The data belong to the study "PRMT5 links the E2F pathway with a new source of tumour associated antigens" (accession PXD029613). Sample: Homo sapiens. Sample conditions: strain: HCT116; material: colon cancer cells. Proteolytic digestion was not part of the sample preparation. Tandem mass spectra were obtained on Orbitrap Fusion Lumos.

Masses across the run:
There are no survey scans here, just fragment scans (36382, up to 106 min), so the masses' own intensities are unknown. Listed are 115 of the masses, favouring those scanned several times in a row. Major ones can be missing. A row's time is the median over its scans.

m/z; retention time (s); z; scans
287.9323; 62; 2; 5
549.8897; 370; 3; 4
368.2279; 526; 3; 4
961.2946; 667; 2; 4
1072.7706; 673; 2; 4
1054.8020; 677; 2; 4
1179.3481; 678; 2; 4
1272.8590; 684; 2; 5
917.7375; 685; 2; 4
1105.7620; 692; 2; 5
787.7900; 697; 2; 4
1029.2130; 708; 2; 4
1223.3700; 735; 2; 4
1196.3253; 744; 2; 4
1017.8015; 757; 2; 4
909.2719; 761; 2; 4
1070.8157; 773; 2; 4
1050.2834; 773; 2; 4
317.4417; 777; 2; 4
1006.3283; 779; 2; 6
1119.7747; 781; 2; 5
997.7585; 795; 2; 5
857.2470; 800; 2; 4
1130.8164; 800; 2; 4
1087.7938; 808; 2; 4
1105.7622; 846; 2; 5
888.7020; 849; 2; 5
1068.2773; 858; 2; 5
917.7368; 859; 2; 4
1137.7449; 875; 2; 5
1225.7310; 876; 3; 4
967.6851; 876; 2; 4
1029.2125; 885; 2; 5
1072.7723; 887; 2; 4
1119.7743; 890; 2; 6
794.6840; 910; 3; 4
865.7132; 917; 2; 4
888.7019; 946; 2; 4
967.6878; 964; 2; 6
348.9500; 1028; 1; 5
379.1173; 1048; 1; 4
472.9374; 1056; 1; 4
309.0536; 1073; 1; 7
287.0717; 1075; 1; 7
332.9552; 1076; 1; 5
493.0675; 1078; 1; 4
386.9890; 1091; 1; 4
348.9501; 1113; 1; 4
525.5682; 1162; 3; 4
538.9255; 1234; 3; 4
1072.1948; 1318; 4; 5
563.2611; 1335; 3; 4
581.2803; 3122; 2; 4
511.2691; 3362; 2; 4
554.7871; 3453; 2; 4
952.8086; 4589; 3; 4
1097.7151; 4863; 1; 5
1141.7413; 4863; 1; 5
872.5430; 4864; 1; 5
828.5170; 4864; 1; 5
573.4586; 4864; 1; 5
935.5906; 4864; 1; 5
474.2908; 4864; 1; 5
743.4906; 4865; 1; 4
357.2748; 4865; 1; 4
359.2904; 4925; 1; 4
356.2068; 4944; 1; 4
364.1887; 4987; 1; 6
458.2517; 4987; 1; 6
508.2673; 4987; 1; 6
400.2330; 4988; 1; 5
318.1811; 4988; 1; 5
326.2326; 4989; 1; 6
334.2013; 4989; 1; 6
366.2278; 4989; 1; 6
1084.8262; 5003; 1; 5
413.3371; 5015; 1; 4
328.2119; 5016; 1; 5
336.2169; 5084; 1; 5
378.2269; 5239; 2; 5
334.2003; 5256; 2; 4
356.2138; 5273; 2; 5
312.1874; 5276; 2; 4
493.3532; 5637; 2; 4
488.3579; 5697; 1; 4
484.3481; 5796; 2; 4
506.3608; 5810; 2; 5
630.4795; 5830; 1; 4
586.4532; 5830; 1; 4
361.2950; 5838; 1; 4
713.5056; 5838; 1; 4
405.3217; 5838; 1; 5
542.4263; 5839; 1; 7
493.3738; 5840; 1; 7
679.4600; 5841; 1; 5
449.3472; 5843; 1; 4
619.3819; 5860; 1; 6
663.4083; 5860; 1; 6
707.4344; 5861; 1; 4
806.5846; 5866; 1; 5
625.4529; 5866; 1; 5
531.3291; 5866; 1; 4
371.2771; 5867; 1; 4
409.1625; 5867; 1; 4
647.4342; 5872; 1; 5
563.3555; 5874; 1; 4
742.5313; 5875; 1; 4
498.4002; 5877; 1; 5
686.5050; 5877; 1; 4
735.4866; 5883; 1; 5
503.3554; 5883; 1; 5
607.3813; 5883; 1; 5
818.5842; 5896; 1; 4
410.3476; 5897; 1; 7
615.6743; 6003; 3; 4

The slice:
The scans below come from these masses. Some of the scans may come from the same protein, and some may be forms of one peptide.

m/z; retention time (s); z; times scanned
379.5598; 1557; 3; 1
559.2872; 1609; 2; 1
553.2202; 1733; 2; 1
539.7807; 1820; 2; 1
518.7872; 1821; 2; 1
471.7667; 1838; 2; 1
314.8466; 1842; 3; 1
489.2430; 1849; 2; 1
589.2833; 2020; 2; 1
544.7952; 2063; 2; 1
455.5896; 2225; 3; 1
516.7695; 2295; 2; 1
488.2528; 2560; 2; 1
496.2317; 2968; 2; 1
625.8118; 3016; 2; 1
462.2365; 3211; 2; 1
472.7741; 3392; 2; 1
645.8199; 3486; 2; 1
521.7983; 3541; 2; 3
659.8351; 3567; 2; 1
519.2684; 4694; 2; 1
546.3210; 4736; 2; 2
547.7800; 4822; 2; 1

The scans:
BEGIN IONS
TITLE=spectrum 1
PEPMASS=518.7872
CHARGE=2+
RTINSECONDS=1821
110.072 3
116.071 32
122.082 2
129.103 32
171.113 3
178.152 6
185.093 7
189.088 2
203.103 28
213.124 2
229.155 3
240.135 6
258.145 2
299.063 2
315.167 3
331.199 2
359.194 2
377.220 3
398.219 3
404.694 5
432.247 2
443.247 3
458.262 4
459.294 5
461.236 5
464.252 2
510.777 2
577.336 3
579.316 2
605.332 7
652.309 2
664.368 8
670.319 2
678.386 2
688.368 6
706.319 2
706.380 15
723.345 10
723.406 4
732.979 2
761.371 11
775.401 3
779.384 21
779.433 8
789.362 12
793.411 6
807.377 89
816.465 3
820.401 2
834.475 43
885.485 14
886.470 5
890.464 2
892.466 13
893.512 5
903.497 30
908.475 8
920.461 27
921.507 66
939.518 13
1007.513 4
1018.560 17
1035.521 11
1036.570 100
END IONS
Labelled peaks: 116.071 y1 | 185.093 y2-H2O | 203.103 y2 | 240.135 b2-H2O | 258.145 b2 | 331.199 y3 | 359.194 b3 | 377.220 internal-FTK | 432.247 y4 | 458.262 b4 | 464.252 internal-FTKS | 577.336 a5 | 579.316 y5 | 605.332 b5 | 678.386 y6 | 688.368 b6-H2O | 706.380 b6 | 779.433 y7 | 816.465 b7-H2O | 834.475 b7 | 890.464 y8-H2O | 893.512 a8 | 903.497 b8-H2O | 908.475 y8 | 921.507 b8 | 1036.570 p
Best candidate: KETVFTKSP
P(correct): 99%
From: Small ribosomal subunit protein uS5 (RPS2, P15880)

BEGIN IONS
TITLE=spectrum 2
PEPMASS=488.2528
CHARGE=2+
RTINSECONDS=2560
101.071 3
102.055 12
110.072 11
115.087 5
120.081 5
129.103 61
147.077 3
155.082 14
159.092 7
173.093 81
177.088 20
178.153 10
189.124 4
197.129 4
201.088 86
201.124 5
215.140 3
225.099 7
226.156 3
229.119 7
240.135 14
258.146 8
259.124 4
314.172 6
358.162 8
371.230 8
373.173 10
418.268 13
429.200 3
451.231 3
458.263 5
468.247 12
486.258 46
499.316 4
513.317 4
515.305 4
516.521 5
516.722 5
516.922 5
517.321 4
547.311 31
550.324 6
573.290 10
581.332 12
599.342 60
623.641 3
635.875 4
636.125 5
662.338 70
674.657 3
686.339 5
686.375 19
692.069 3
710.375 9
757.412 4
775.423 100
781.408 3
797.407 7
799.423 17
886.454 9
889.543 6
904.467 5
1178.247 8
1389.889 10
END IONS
Labelled peaks: 102.055 imm E | 173.093 a2 | 177.088 y2 | 201.088 b2 | 201.124 y4-NH3^2 | 229.119 internal-LD | 240.135 internal-EK-H2O | 258.146 internal-EK | 314.172 b3 | 358.162 internal-ELD | 371.230 internal-EKI | 373.173 internal-DEK | 418.268 y4 | 429.200 b4 | 458.263 internal-EKIS | 486.258 internal-LDEK | 547.311 y5 | 662.338 y6 | 686.339 b6 | 757.412 y7-H2O | 775.423 y7 | 781.408 b7-H2O | 799.423 b7 | 886.454 b8 | 904.467 y8
Best candidate: AELDEKISA
P(correct): 99%
From: MAP3K12-binding inhibitory protein 1 (MBIP, Q9NS73)

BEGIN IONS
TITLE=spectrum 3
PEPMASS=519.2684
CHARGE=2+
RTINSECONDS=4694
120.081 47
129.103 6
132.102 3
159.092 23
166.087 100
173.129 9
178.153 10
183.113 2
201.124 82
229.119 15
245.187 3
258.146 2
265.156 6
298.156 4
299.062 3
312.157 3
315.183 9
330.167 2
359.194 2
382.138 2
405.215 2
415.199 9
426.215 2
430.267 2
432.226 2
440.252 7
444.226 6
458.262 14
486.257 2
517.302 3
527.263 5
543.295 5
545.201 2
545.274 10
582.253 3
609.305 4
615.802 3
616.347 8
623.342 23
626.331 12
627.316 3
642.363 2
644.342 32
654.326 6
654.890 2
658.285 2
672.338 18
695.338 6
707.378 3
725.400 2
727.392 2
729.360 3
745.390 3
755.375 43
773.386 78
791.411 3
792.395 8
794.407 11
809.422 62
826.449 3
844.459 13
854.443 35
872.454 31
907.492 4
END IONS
Labelled peaks: 120.081 imm F | 159.092 imm W | 166.087 y1 | 201.124 a2 | 229.119 b2 | 258.146 internal-KE | 265.156 y2 | 312.157 internal-ETV-H2O | 315.183 internal-WK | 330.167 internal-ETV | 359.194 internal-KET | 405.215 y6^2 | 415.199 b3 | 426.215 internal-WKE-H2O | 444.226 internal-WKE | 458.262 internal-KETV | 543.295 b4 | 545.274 internal-WKET | 623.342 y5 | 644.342 a5 | 654.326 b5-H2O | 672.338 b5 | 745.390 a6 | 755.375 b6-H2O | 773.386 b6 | 791.411 y6-H2O | 792.395 y6-NH3 | 809.422 y6 | 844.459 a7 | 854.443 b7-H2O | 872.454 b7
Best candidate: DLWKETVF
P(correct): 99%
From: Small ribosomal subunit protein uS5 (RPS2, P15880)

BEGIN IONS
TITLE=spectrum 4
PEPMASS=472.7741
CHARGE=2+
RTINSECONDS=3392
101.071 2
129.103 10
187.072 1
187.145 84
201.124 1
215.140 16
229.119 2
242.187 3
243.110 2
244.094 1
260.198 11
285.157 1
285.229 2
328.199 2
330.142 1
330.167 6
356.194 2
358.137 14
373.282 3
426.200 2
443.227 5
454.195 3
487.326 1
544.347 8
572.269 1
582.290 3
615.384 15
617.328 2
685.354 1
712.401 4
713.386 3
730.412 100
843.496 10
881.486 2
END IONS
Labelled peaks: 187.072 internal-DA | 187.145 a2 | 201.124 internal-LD-CO | 215.140 b2 | 229.119 internal-LD | 242.187 y2-H2O | 243.110 internal-AGN | 244.094 internal-DAG | 260.198 y2 | 285.157 internal-GNI | 330.167 b3 | 356.194 internal-AGNI | 358.137 internal-DAGN | 373.282 y3 | 487.326 y4 | 544.347 y5 | 572.269 b6 | 615.384 y6 | 685.354 b7 | 712.401 y7-H2O | 713.386 y7-NH3 | 730.412 y7 | 843.496 y8
Best candidate: TLDAGNIKL
P(correct): 99%
From: Pre-mRNA-processing factor 40 homolog A (PRPF40A, O75400)

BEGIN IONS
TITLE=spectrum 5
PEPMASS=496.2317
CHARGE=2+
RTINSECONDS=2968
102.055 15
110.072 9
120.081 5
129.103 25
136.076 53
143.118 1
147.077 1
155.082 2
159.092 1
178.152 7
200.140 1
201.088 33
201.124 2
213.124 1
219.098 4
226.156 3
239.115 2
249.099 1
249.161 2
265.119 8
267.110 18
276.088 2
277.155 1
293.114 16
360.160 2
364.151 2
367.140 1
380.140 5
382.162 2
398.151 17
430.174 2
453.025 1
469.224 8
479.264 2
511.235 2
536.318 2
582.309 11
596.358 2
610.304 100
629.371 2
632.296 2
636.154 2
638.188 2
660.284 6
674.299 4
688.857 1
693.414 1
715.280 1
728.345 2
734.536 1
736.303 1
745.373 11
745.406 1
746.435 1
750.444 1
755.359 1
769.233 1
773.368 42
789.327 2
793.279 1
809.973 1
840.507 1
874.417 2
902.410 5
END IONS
Labelled peaks: 102.055 imm E | 110.072 imm H | 136.076 imm Y | 201.088 y2-H2O | 219.098 y2 | 239.115 a2 | 249.099 b2-H2O | 249.161 internal-IY-CO | 265.119 internal-YE-CO | 267.110 b2 | 277.155 internal-IY | 293.114 internal-YE | 360.160 internal-EMV | 364.151 y3-H2O | 380.140 b3-H2O | 382.162 y3 | 398.151 b3 | 582.309 a5 | 610.304 b5 | 745.373 a6 | 755.359 b6-H2O | 773.368 b6 | 874.417 a7 | 902.410 b7
Best candidate: HEMVIYEA
P(correct): 95%
From: Coatomer subunit gamma-2 (COPG2, Q9UBF2)

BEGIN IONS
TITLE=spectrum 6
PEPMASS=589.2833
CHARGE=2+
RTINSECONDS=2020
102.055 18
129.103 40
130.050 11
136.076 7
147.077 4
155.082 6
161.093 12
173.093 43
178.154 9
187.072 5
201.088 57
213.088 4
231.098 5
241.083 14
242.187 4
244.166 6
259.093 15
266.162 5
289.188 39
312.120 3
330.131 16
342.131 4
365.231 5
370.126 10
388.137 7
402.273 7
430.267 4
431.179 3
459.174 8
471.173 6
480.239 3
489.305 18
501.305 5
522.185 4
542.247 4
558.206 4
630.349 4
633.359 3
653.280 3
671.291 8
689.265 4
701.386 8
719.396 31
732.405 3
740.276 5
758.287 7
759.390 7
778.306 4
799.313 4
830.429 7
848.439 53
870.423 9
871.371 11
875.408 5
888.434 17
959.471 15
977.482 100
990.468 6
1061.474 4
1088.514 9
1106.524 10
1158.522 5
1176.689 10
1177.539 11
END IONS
Labelled peaks: 102.055 imm E | 161.093 y2 | 173.093 a2 | 201.088 b2 | 213.088 internal-ET-H2O | 231.098 internal-ET | 241.083 internal-EE-H2O | 242.187 internal-IK | 259.093 internal-EE | 289.188 y3 | 312.120 b3-H2O | 330.131 b3 | 370.126 internal-EEE-H2O | 388.137 internal-EEE | 402.273 y4 | 430.267 internal-TSIK | 431.179 a4 | 459.174 b4 | 480.239 y9-H2O^2 | 489.305 y5 | 689.265 b6 | 701.386 y7-H2O | 719.396 y7 | 758.287 b7-H2O | 830.429 y8-H2O | 848.439 y8 | 871.371 b8-H2O | 959.471 y9-H2O | 977.482 y9 | 1088.514 b10 | 1106.524 y10
Best candidate: AEEEETSIKAA
P(correct): 99%
From: WD repeat-containing protein 46 (WDR46, O15213)

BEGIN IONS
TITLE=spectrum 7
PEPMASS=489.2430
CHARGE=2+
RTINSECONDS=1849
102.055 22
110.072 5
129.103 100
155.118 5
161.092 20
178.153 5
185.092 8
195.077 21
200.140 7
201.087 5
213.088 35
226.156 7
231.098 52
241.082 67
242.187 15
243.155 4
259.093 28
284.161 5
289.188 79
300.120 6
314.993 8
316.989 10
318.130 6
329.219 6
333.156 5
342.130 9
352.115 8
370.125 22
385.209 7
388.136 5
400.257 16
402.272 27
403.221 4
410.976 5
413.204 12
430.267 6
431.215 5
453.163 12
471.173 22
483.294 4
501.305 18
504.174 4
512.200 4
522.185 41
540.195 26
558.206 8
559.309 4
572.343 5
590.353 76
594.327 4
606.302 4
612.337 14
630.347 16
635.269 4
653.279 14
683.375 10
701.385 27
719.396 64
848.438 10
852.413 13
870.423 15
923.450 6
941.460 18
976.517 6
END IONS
Compared with scan 6, the neutral mass is about 200.08 Da lighter. The peaks in common include that scan's y2, y3, y4, y7 and y8. Moved by the same mass: scan 6's b4 to 259.093 (b2 here).
Labelled peaks: 102.055 a1 | 161.092 y2 | 200.140 internal-KA | 231.098 a2 | 241.082 b2-H2O | 242.187 internal-IK | 259.093 b2 | 289.188 y3 | 300.120 internal-ETS-H2O | 318.130 internal-ETS | 329.219 internal-SIK | 370.125 b3-H2O | 388.136 b3 | 400.257 internal-SIKA | 402.272 y4 | 430.267 internal-TSIK | 431.215 internal-ETSI | 471.173 b4-H2O | 558.206 b5-H2O | 572.343 y6-H2O | 590.353 y6 | 701.385 y7-H2O | 719.396 y7 | 848.438 y8 | 870.423 b8-H2O
Best candidate: EEETSIKAA
P(correct): 99%
From: WD repeat-containing protein 46 (WDR46, O15213)

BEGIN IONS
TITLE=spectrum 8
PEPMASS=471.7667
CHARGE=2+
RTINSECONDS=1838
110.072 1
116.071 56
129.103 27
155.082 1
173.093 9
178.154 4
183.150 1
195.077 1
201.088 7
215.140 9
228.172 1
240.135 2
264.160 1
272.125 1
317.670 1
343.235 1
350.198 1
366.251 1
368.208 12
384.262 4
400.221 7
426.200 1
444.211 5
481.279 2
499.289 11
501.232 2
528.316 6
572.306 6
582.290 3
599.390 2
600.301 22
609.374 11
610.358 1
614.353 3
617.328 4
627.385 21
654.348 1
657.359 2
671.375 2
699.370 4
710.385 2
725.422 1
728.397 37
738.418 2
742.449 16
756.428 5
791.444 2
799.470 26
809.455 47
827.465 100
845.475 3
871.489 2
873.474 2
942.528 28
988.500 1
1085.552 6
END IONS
Labelled peaks: 116.071 y1 | 173.093 a2 | 201.088 b2 | 215.140 y2 | 228.172 internal-VK | 272.125 internal-DGV | 343.235 y3 | 384.262 internal-GVKV | 400.221 internal-KDGV | 426.200 b4-H2O | 444.211 b4 | 501.232 b5 | 572.306 a6 | 582.290 b6-H2O | 600.301 b6 | 614.353 y6 | 710.385 b7-H2O | 725.422 y7-NH3 | 728.397 b7 | 742.449 y7 | 799.470 a8 | 809.455 b8-H2O | 827.465 b8 | 871.489 y8 | 942.528 p
Best candidate: AEKDGVKVP
P(correct): 99%
From: Ubiquitin-conjugating enzyme E2 R2 (UBE2R2, Q712K3)

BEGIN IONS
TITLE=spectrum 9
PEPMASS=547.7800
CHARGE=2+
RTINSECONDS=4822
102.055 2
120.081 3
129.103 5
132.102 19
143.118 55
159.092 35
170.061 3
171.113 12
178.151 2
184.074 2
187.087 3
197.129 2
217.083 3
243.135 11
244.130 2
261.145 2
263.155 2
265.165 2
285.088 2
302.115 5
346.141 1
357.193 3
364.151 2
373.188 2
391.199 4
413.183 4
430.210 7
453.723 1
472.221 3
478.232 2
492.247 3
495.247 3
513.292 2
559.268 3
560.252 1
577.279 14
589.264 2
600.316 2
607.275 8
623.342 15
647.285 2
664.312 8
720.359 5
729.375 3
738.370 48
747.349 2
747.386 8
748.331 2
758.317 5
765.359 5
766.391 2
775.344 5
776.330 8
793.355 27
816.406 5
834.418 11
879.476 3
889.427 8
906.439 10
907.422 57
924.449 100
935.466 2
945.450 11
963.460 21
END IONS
Labelled peaks: 102.055 imm E | 120.081 imm F | 132.102 y1 | 143.118 a2 | 159.092 imm W | 171.113 b2 | 217.083 internal-SE | 243.135 y2-H2O | 244.130 internal-DK | 261.145 y2 | 302.115 internal-WD | 346.141 internal-FSE-H2O | 357.193 b3 | 364.151 internal-FSE | 391.199 internal-DKF | 430.210 internal-WDK | 453.723 y7-H2O^2 | 472.221 b4 | 478.232 internal-DKFS | 492.247 internal-KFSE | 495.247 y4 | 577.279 internal-WDKF | 600.316 b5 | 623.342 y5 | 720.359 y6-H2O | 729.375 b6-H2O | 738.370 y6 | 747.386 b6 | 816.406 b7-H2O | 834.418 b7 | 906.439 y7-H2O | 907.422 y7-NH3 | 924.449 y7 | 935.466 a8 | 945.450 b8-H2O | 963.460 b8
Best candidate: GLWDKFSEL
P(correct): 99%
From: Retinoic acid receptor beta (RARB, P10826) (or a close relative)

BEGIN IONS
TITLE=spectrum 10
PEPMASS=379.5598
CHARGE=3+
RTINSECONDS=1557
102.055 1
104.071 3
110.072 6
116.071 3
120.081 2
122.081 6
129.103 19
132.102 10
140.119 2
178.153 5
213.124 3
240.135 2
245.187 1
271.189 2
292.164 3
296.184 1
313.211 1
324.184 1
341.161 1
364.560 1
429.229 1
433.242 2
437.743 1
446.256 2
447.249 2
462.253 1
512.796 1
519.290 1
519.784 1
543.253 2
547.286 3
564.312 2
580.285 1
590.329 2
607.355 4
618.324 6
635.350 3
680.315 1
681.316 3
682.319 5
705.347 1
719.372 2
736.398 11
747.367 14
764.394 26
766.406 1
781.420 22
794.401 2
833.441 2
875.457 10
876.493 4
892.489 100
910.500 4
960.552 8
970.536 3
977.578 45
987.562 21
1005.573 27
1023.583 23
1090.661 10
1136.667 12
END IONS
Labelled peaks: 102.055 imm E | 110.072 imm H | 132.102 y1 | 245.187 y2 | 296.184 b2-NH3 | 313.211 b2 | 433.242 b3-NH3 | 437.743 b7-H2O^2 | 547.286 b4-NH3 | 564.312 b4 | 607.355 a5 | 618.324 b5-NH3 | 635.350 b5 | 736.398 a6 | 747.367 b6-NH3 | 764.394 b6 | 875.457 b7-NH3 | 892.489 b7 | 977.578 a8 | 987.562 b8-H2O | 1005.573 b8 | 1136.667 p
Best candidate: RRHNAEKLL
P(correct): 99%
From: Zinc finger protein 24 (ZNF24, P17028)

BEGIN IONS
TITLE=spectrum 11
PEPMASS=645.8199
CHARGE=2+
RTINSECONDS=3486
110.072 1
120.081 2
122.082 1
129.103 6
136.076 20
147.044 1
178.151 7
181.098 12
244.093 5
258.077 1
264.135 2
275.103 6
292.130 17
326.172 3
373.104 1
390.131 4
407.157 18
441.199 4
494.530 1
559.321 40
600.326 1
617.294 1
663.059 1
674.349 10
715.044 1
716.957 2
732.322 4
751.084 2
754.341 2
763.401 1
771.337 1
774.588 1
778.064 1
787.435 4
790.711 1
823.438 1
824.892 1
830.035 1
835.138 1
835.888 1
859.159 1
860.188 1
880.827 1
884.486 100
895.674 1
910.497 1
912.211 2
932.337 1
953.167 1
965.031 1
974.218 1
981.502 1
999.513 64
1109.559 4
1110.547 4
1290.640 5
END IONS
Labelled peaks: 136.076 imm Y | 244.093 internal-QD | 264.135 a2 | 275.103 b2-NH3 | 292.130 b2 | 326.172 internal-DPL | 390.131 b3-NH3 | 407.157 b3 | 441.199 internal-DPLD | 559.321 y5 | 617.294 b5 | 674.349 y6 | 732.322 b6 | 787.435 y7 | 884.486 y8 | 981.502 y9-H2O | 999.513 y9 | 1109.559 y10-H2O | 1110.547 y10-NH3 | 1290.640 p
Best candidate: YQDPLDPTRSV
P(correct): 99%
From: InaD-like protein (PATJ, Q8NI35)

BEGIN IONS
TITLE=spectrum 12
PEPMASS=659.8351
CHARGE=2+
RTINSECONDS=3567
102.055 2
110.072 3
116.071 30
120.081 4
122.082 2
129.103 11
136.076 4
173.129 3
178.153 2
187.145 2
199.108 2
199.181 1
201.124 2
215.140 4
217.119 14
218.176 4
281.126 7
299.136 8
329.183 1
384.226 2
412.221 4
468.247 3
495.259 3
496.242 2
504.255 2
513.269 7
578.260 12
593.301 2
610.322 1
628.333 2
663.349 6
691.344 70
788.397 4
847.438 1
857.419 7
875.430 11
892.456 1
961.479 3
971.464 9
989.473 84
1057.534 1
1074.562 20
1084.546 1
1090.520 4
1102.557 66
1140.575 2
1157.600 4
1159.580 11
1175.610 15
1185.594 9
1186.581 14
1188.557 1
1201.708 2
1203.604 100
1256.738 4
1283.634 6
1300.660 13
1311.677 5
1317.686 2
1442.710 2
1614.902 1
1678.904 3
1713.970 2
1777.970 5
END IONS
Labelled peaks: 102.055 imm E | 116.071 y1 | 136.076 imm Y | 187.145 internal-LT-CO | 199.108 y2-H2O | 215.140 internal-LT | 217.119 y2 | 281.126 internal-PSN-H2O | 299.136 internal-PSN | 329.183 internal-NLT | 412.221 internal-IPSN | 513.269 y5-H2O | 578.260 b4 | 593.301 b10-H2O^2 | 610.322 y6-H2O | 628.333 y6 | 663.349 a5 | 691.344 b5 | 788.397 b6 | 847.438 a7 | 857.419 b7-H2O | 875.430 b7 | 961.479 a8 | 971.464 b8-H2O | 989.473 b8 | 1074.562 a9 | 1084.546 b9-H2O | 1102.557 b9 | 1175.610 a10 | 1185.594 b10-H2O | 1186.581 b10-NH3 | 1203.604 b10
Best candidate: REYEIPSNLTP
P(correct): 99%
From: Nuclear pore complex protein Nup133 (NUP133, Q8WUM0)

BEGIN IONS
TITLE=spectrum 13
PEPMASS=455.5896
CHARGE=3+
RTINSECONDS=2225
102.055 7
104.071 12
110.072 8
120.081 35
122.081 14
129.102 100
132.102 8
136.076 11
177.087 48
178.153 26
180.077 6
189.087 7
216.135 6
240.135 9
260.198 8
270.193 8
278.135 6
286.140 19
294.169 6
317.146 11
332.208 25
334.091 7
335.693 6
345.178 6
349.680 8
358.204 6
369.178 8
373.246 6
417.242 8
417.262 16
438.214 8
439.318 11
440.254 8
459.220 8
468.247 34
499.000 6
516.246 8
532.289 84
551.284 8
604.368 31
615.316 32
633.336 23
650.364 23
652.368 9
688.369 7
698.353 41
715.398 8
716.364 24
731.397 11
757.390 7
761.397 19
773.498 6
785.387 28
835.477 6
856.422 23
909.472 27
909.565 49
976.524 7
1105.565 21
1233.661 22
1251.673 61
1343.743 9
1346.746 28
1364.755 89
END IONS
Labelled peaks: 102.055 imm E | 120.081 imm F | 132.102 y1 | 260.198 y2 | 270.193 b2 | 317.146 internal-TQS | 345.178 internal-SKE | 358.204 y6-NH3^2 | 417.242 y7^2 | 417.262 b3 | 532.289 b4 | 604.368 y5 | 633.336 b5 | 715.398 y6-NH3 | 761.397 b6 | 976.524 b8 | 1105.565 b9 | 1233.661 b10 | 1364.755 p
Best candidate: RLFDTQSKEKL
P(correct): 99%
From: WD repeat domain phosphoinositide-interacting protein 4 (WDR45, Q9Y484)

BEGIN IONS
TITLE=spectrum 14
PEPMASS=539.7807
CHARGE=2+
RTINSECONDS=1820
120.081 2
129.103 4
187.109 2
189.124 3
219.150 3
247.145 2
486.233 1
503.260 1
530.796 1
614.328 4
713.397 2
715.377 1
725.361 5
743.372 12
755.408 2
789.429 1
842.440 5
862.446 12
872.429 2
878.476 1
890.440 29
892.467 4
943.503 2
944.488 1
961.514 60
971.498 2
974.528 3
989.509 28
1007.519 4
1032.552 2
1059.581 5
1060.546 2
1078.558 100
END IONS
Labelled peaks: 120.081 imm F | 189.124 y2 | 486.233 b4 | 614.328 b5 | 715.377 a6 | 725.361 b6-H2O | 743.372 b6 | 862.446 a7 | 872.429 b7-H2O | 878.476 y7 | 890.440 b7 | 961.514 a8 | 971.498 b8-H2O | 989.509 b8 | 1007.519 y8 | 1078.558 p
Best candidate: AEREKEFVA
P(correct): 99%
From: Syntaxin-7 (STX7, O15400)

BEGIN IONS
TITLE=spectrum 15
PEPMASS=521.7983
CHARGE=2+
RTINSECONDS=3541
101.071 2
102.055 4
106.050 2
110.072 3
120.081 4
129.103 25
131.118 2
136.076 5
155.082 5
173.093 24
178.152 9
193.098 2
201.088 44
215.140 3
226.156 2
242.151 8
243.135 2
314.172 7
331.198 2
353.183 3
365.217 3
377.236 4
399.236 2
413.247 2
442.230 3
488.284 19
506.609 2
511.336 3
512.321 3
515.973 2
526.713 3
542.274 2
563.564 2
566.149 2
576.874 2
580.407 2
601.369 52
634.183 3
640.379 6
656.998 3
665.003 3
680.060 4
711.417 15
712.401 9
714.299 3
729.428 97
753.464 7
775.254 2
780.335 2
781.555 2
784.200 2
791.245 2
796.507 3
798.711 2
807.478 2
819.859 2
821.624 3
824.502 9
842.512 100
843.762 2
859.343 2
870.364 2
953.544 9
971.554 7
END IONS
Labelled peaks: 101.071 imm Q | 102.055 imm E | 173.093 a2 | 201.088 b2 | 215.140 internal-EI-CO | 242.151 internal-IQ | 243.135 internal-EI | 314.172 b3 | 365.217 y6^2 | 399.236 internal-RIE | 413.247 y7-NH3^2 | 442.230 b4 | 488.284 y4 | 511.336 internal-IQIR | 512.321 internal-IRIE | 601.369 y5 | 711.417 b6 | 712.401 y6-NH3 | 729.428 y6 | 796.507 a7 | 807.478 b7-NH3 | 824.502 b7 | 842.512 y7 | 953.544 b8 | 971.554 y8
Best candidate: AEIQIRIEA
P(correct): 99%
From: ATP synthase F(1) complex subunit delta, mitochondrial (ATP5F1D, P30049)

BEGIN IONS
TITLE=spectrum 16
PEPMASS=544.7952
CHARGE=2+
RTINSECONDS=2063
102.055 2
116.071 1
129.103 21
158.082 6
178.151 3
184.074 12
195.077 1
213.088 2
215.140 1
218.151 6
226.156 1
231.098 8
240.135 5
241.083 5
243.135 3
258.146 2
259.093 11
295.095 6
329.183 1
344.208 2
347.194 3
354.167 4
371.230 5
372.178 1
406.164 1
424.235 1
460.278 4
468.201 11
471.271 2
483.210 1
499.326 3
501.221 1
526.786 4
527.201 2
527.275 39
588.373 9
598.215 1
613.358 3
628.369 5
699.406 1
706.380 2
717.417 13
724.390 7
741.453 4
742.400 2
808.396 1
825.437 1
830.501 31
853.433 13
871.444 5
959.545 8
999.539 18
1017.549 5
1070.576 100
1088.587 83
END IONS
Labelled peaks: 102.055 a1 | 218.151 y2 | 231.098 a2 | 241.083 b2-H2O | 259.093 b2 | 329.183 y3-H2O | 347.194 y3 | 354.167 b3-H2O | 371.230 internal-LEK | 372.178 b3 | 460.278 y4 | 471.271 y8-H2O^2 | 483.210 b4-H2O | 499.326 internal-KIEK | 501.221 b4 | 588.373 y5 | 699.406 y6-H2O | 717.417 y6 | 724.390 b6-H2O | 742.400 b6 | 830.501 y7 | 853.433 b7-H2O | 871.444 b7 | 959.545 y8 | 999.539 b8 | 1088.587 p
Best candidate: EELEKIEKA
P(correct): 99%
From: U3 small nucleolar RNA-associated protein 14 homolog A (UTP14A, Q9BVJ6)

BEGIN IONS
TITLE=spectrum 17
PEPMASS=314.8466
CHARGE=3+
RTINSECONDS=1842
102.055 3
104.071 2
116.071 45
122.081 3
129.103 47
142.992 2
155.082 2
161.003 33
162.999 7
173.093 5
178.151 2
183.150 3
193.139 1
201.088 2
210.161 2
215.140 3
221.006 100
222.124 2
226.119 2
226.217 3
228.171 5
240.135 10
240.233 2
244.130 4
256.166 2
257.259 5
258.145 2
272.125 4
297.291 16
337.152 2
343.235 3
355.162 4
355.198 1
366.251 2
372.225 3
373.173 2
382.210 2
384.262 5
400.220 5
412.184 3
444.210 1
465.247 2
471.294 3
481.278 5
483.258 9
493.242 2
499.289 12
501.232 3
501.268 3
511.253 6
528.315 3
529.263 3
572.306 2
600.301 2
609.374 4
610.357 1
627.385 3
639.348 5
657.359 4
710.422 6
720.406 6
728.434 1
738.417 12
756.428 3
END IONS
Labelled peaks: 116.071 y1 | 215.140 y2 | 343.235 y3 | 355.162 b4-H2O | 373.173 b4 | 501.232 b5 | 572.306 a6 | 600.301 b6 | 610.357 y6-NH3 | 627.385 y6
Best candidate: LSDGQVKVP
P(correct): 80%
Other candidates: AEKDGVKVP, probability 5%; TVGVAAVTAGP, probability 5%

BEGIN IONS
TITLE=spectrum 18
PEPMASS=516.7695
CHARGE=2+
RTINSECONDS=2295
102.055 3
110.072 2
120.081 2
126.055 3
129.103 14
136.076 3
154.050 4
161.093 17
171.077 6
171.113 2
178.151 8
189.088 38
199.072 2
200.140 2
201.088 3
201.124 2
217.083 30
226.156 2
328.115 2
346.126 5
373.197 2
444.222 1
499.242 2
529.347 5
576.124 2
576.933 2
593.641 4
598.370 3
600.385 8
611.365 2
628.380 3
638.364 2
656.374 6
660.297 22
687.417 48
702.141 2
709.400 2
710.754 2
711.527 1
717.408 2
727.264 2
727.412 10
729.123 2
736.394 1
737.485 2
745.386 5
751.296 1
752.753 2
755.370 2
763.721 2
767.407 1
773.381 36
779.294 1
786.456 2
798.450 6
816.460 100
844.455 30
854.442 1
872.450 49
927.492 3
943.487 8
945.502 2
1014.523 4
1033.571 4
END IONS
Labelled peaks: 102.055 imm E | 161.093 y2 | 171.113 internal-VA | 189.088 a2 | 199.072 b2-H2O | 217.083 b2 | 328.115 b3-H2O | 346.126 b3 | 444.222 internal-ESAR | 529.347 y5 | 600.385 y6 | 660.297 b6 | 687.417 y7 | 745.386 a7 | 755.370 b7-H2O | 773.381 b7 | 798.450 y8-H2O | 816.460 y8 | 844.455 a8 | 854.442 b8-H2O | 872.450 b8 | 927.492 y9-H2O | 943.487 b9 | 945.502 y9
Best candidate: SEESARLVAA
P(correct): 99%
From: HEAT repeat-containing protein 5B (HEATR5B, Q9P2D3)

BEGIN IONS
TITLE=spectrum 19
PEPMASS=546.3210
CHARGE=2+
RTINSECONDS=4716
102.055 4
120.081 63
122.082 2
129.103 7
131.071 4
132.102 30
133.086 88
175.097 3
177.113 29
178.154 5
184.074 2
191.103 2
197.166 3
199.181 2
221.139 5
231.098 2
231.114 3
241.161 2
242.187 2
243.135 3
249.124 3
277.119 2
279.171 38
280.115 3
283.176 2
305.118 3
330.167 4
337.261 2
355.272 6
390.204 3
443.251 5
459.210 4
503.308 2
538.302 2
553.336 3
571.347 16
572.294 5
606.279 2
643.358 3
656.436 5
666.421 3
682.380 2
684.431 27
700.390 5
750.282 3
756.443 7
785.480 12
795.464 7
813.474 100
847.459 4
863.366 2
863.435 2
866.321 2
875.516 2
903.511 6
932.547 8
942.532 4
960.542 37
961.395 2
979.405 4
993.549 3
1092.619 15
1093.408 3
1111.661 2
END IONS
Labelled peaks: 102.055 imm E | 120.081 imm F | 132.102 y1 | 242.187 b2 | 243.135 internal-EI | 249.124 internal-EF-CO | 277.119 internal-EF | 279.171 y2 | 330.167 internal-LSE | 337.261 b3-H2O | 355.272 b3 | 390.204 y3-H2O | 443.251 internal-LLSE | 459.210 internal-SEIE | 553.336 b5-H2O | 571.347 b5 | 656.436 a6 | 666.421 b6-H2O | 684.431 b6 | 785.480 a7 | 795.464 b7-H2O | 813.474 b7 | 932.547 a8 | 942.532 b8-H2O | 960.542 b8
Best candidate: KLLSEIEFL
P(correct): 99%
From: Exocyst complex component 1 (EXOC1, Q9NV70)

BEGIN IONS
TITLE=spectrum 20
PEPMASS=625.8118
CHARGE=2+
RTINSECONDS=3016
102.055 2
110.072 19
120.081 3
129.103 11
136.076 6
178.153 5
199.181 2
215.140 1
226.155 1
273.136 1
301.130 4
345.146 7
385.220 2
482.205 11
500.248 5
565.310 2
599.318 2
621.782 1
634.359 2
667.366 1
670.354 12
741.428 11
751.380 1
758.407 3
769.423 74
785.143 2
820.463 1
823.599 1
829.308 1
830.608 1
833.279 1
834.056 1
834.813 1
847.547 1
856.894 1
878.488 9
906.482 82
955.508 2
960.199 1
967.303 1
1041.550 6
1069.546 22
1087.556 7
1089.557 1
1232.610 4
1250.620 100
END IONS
Labelled peaks: 110.072 imm H | 136.076 imm Y | 273.136 internal-HY-CO | 301.130 internal-HY | 345.146 y2 | 385.220 b3 | 482.205 y3 | 500.248 b4 | 599.318 b5 | 670.354 b6 | 741.428 a7 | 751.380 y6 | 769.423 b7 | 878.488 a8 | 906.482 b8 | 1041.550 a9 | 1069.546 b9 | 1250.620 p
Best candidate: RLDDVAVHYY
P(correct): 99%
From: FERM domain-containing protein 6 (FRMD6, Q96NE9)

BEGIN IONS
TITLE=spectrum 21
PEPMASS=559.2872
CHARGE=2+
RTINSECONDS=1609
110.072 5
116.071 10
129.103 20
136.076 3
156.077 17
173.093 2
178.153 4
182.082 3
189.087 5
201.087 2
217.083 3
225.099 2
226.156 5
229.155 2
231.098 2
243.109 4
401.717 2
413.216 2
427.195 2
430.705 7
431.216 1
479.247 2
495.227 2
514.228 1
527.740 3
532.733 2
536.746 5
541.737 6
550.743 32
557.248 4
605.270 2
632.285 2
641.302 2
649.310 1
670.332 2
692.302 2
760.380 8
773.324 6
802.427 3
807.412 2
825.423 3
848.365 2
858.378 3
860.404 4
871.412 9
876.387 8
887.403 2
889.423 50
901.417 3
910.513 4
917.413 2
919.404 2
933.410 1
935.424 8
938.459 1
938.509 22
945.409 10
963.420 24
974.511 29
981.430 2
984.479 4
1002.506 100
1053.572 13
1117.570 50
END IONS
Labelled peaks: 116.071 y1 | 173.093 a2 | 201.087 b2 | 229.155 y2 | 632.285 b5 | 760.380 b6 | 825.423 b7-CH4SO | 871.412 b7-H2O | 889.423 b7 | 938.509 b8-CH4SO | 974.511 a8 | 1002.506 b8 | 1117.570 p
Best candidate: AEM[Oxidation]RQKEIP
P(correct): 98%
From: DNA (cytosine-5)-methyltransferase 1 (DNMT1, P26358)

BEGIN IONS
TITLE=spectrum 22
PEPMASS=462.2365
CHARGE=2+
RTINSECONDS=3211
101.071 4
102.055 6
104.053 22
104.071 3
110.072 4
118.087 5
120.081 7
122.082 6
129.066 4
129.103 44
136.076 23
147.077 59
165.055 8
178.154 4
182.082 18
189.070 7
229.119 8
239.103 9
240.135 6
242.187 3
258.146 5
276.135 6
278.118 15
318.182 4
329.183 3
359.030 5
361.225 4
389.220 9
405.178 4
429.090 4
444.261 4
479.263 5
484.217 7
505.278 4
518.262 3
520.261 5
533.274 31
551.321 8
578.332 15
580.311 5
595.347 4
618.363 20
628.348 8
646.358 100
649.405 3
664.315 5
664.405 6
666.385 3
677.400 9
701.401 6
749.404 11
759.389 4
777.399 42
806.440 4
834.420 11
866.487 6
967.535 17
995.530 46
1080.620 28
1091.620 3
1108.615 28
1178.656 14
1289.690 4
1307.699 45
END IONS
Labelled peaks: 102.055 imm E | 104.053 imm M | 120.081 imm F | 129.066 y2-H2O | 147.077 y2 | 240.135 b2-H2O | 258.146 b2 | 276.135 internal-AGF | 278.118 y3 | 318.182 internal-GFL | 329.183 b3 | 389.220 internal-AGFL | 405.178 internal-EAGF | 505.278 a5 | 533.274 b5 | 618.363 a6 | 628.348 b6-H2O | 646.358 b6 | 749.404 a7 | 759.389 b7-H2O | 777.399 b7 | 834.420 b8
Best candidate: KEAGFLMGA
P(correct): 99%
From: Calpain-15 (CAPN15, O75808)

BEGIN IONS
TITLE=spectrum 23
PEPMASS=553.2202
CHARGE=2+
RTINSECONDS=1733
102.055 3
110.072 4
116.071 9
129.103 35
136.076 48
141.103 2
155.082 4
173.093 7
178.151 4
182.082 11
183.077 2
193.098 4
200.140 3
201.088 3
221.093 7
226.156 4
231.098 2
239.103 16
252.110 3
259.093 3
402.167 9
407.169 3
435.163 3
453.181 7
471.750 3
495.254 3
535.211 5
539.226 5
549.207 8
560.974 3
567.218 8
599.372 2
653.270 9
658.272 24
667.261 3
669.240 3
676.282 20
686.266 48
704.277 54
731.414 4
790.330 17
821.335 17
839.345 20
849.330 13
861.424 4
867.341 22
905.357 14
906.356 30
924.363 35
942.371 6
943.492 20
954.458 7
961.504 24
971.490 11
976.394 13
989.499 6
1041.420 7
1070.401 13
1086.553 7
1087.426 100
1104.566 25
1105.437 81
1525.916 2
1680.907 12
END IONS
Labelled peaks: 102.055 a1 | 110.072 imm H | 136.076 imm Y | 173.093 a2 | 182.082 y1 | 183.077 b2-H2O | 201.088 b2 | 221.093 y2-H2O | 239.103 y2 | 252.110 internal-HN | 402.167 y3 | 435.163 b4-H2O | 539.226 y4 | 549.207 b5-H2O | 567.218 b5 | 653.270 y5 | 676.282 a6 | 686.266 b6-H2O | 704.277 b6 | 790.330 y6 | 839.345 a7 | 849.330 b7-H2O | 867.341 b7 | 905.357 y7 | 906.356 b8-H2O | 924.363 b8 | 976.394 y8 | 1105.437 p
Best candidate: EADHNHYGY
P(correct): 99%
From: Phospholipid phosphatase 2 (PLPP2, O43688)

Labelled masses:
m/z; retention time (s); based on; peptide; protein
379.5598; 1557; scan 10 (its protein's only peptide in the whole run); RRHNAEKLL; ZNF24 (rests on one peptide)
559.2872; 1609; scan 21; AEM[Oxidation]RQKEIP; DNMT1
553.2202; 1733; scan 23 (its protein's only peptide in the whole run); EADHNHYGY; PLPP2 (rests on one peptide)
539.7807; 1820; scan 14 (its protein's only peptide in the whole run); AEREKEFVA; STX7 (rests on one peptide)
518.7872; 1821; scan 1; KETVFTKSP; RPS2
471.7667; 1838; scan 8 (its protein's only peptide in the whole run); AEKDGVKVP; UBE2R2 (rests on one peptide)
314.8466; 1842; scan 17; LSDGQVKVP (uncertain); -
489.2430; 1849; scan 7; EEETSIKAA; WDR46
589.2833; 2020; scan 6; AEEEETSIKAA; WDR46
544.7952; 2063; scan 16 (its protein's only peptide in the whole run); EELEKIEKA; UTP14A (rests on one peptide)
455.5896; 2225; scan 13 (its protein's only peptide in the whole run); RLFDTQSKEKL; WDR45 (rests on one peptide)
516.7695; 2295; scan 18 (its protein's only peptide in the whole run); SEESARLVAA; HEATR5B (rests on one peptide)
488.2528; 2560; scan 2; AELDEKISA; MBIP
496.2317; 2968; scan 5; HEMVIYEA; COPG2
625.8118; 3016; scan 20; RLDDVAVHYY; FRMD6
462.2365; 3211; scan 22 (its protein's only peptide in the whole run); KEAGFLMGA; CAPN15 (rests on one peptide)
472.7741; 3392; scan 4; TLDAGNIKL; PRPF40A
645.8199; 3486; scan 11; YQDPLDPTRSV; PATJ
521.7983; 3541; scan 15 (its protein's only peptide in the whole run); AEIQIRIEA; ATP5F1D (rests on one peptide)
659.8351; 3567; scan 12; REYEIPSNLTP; NUP133
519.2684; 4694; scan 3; DLWKETVF; RPS2
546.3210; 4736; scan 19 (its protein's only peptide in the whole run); KLLSEIEFL; EXOC1 (rests on one peptide)
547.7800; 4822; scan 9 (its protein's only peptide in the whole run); GLWDKFSEL; RARB (or a close relative) (rests on one peptide)

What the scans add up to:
- Scans 1 and 3: 2 peptides of Small ribosomal subunit protein uS5 (RPS2, P15880). These scans cover residues 254-265 of its 293 residues.
- Scans 6 and 7: 2 peptides of WD repeat-containing protein 46 (WDR46, O15213). These scans cover residues 137-147 of its 610 residues.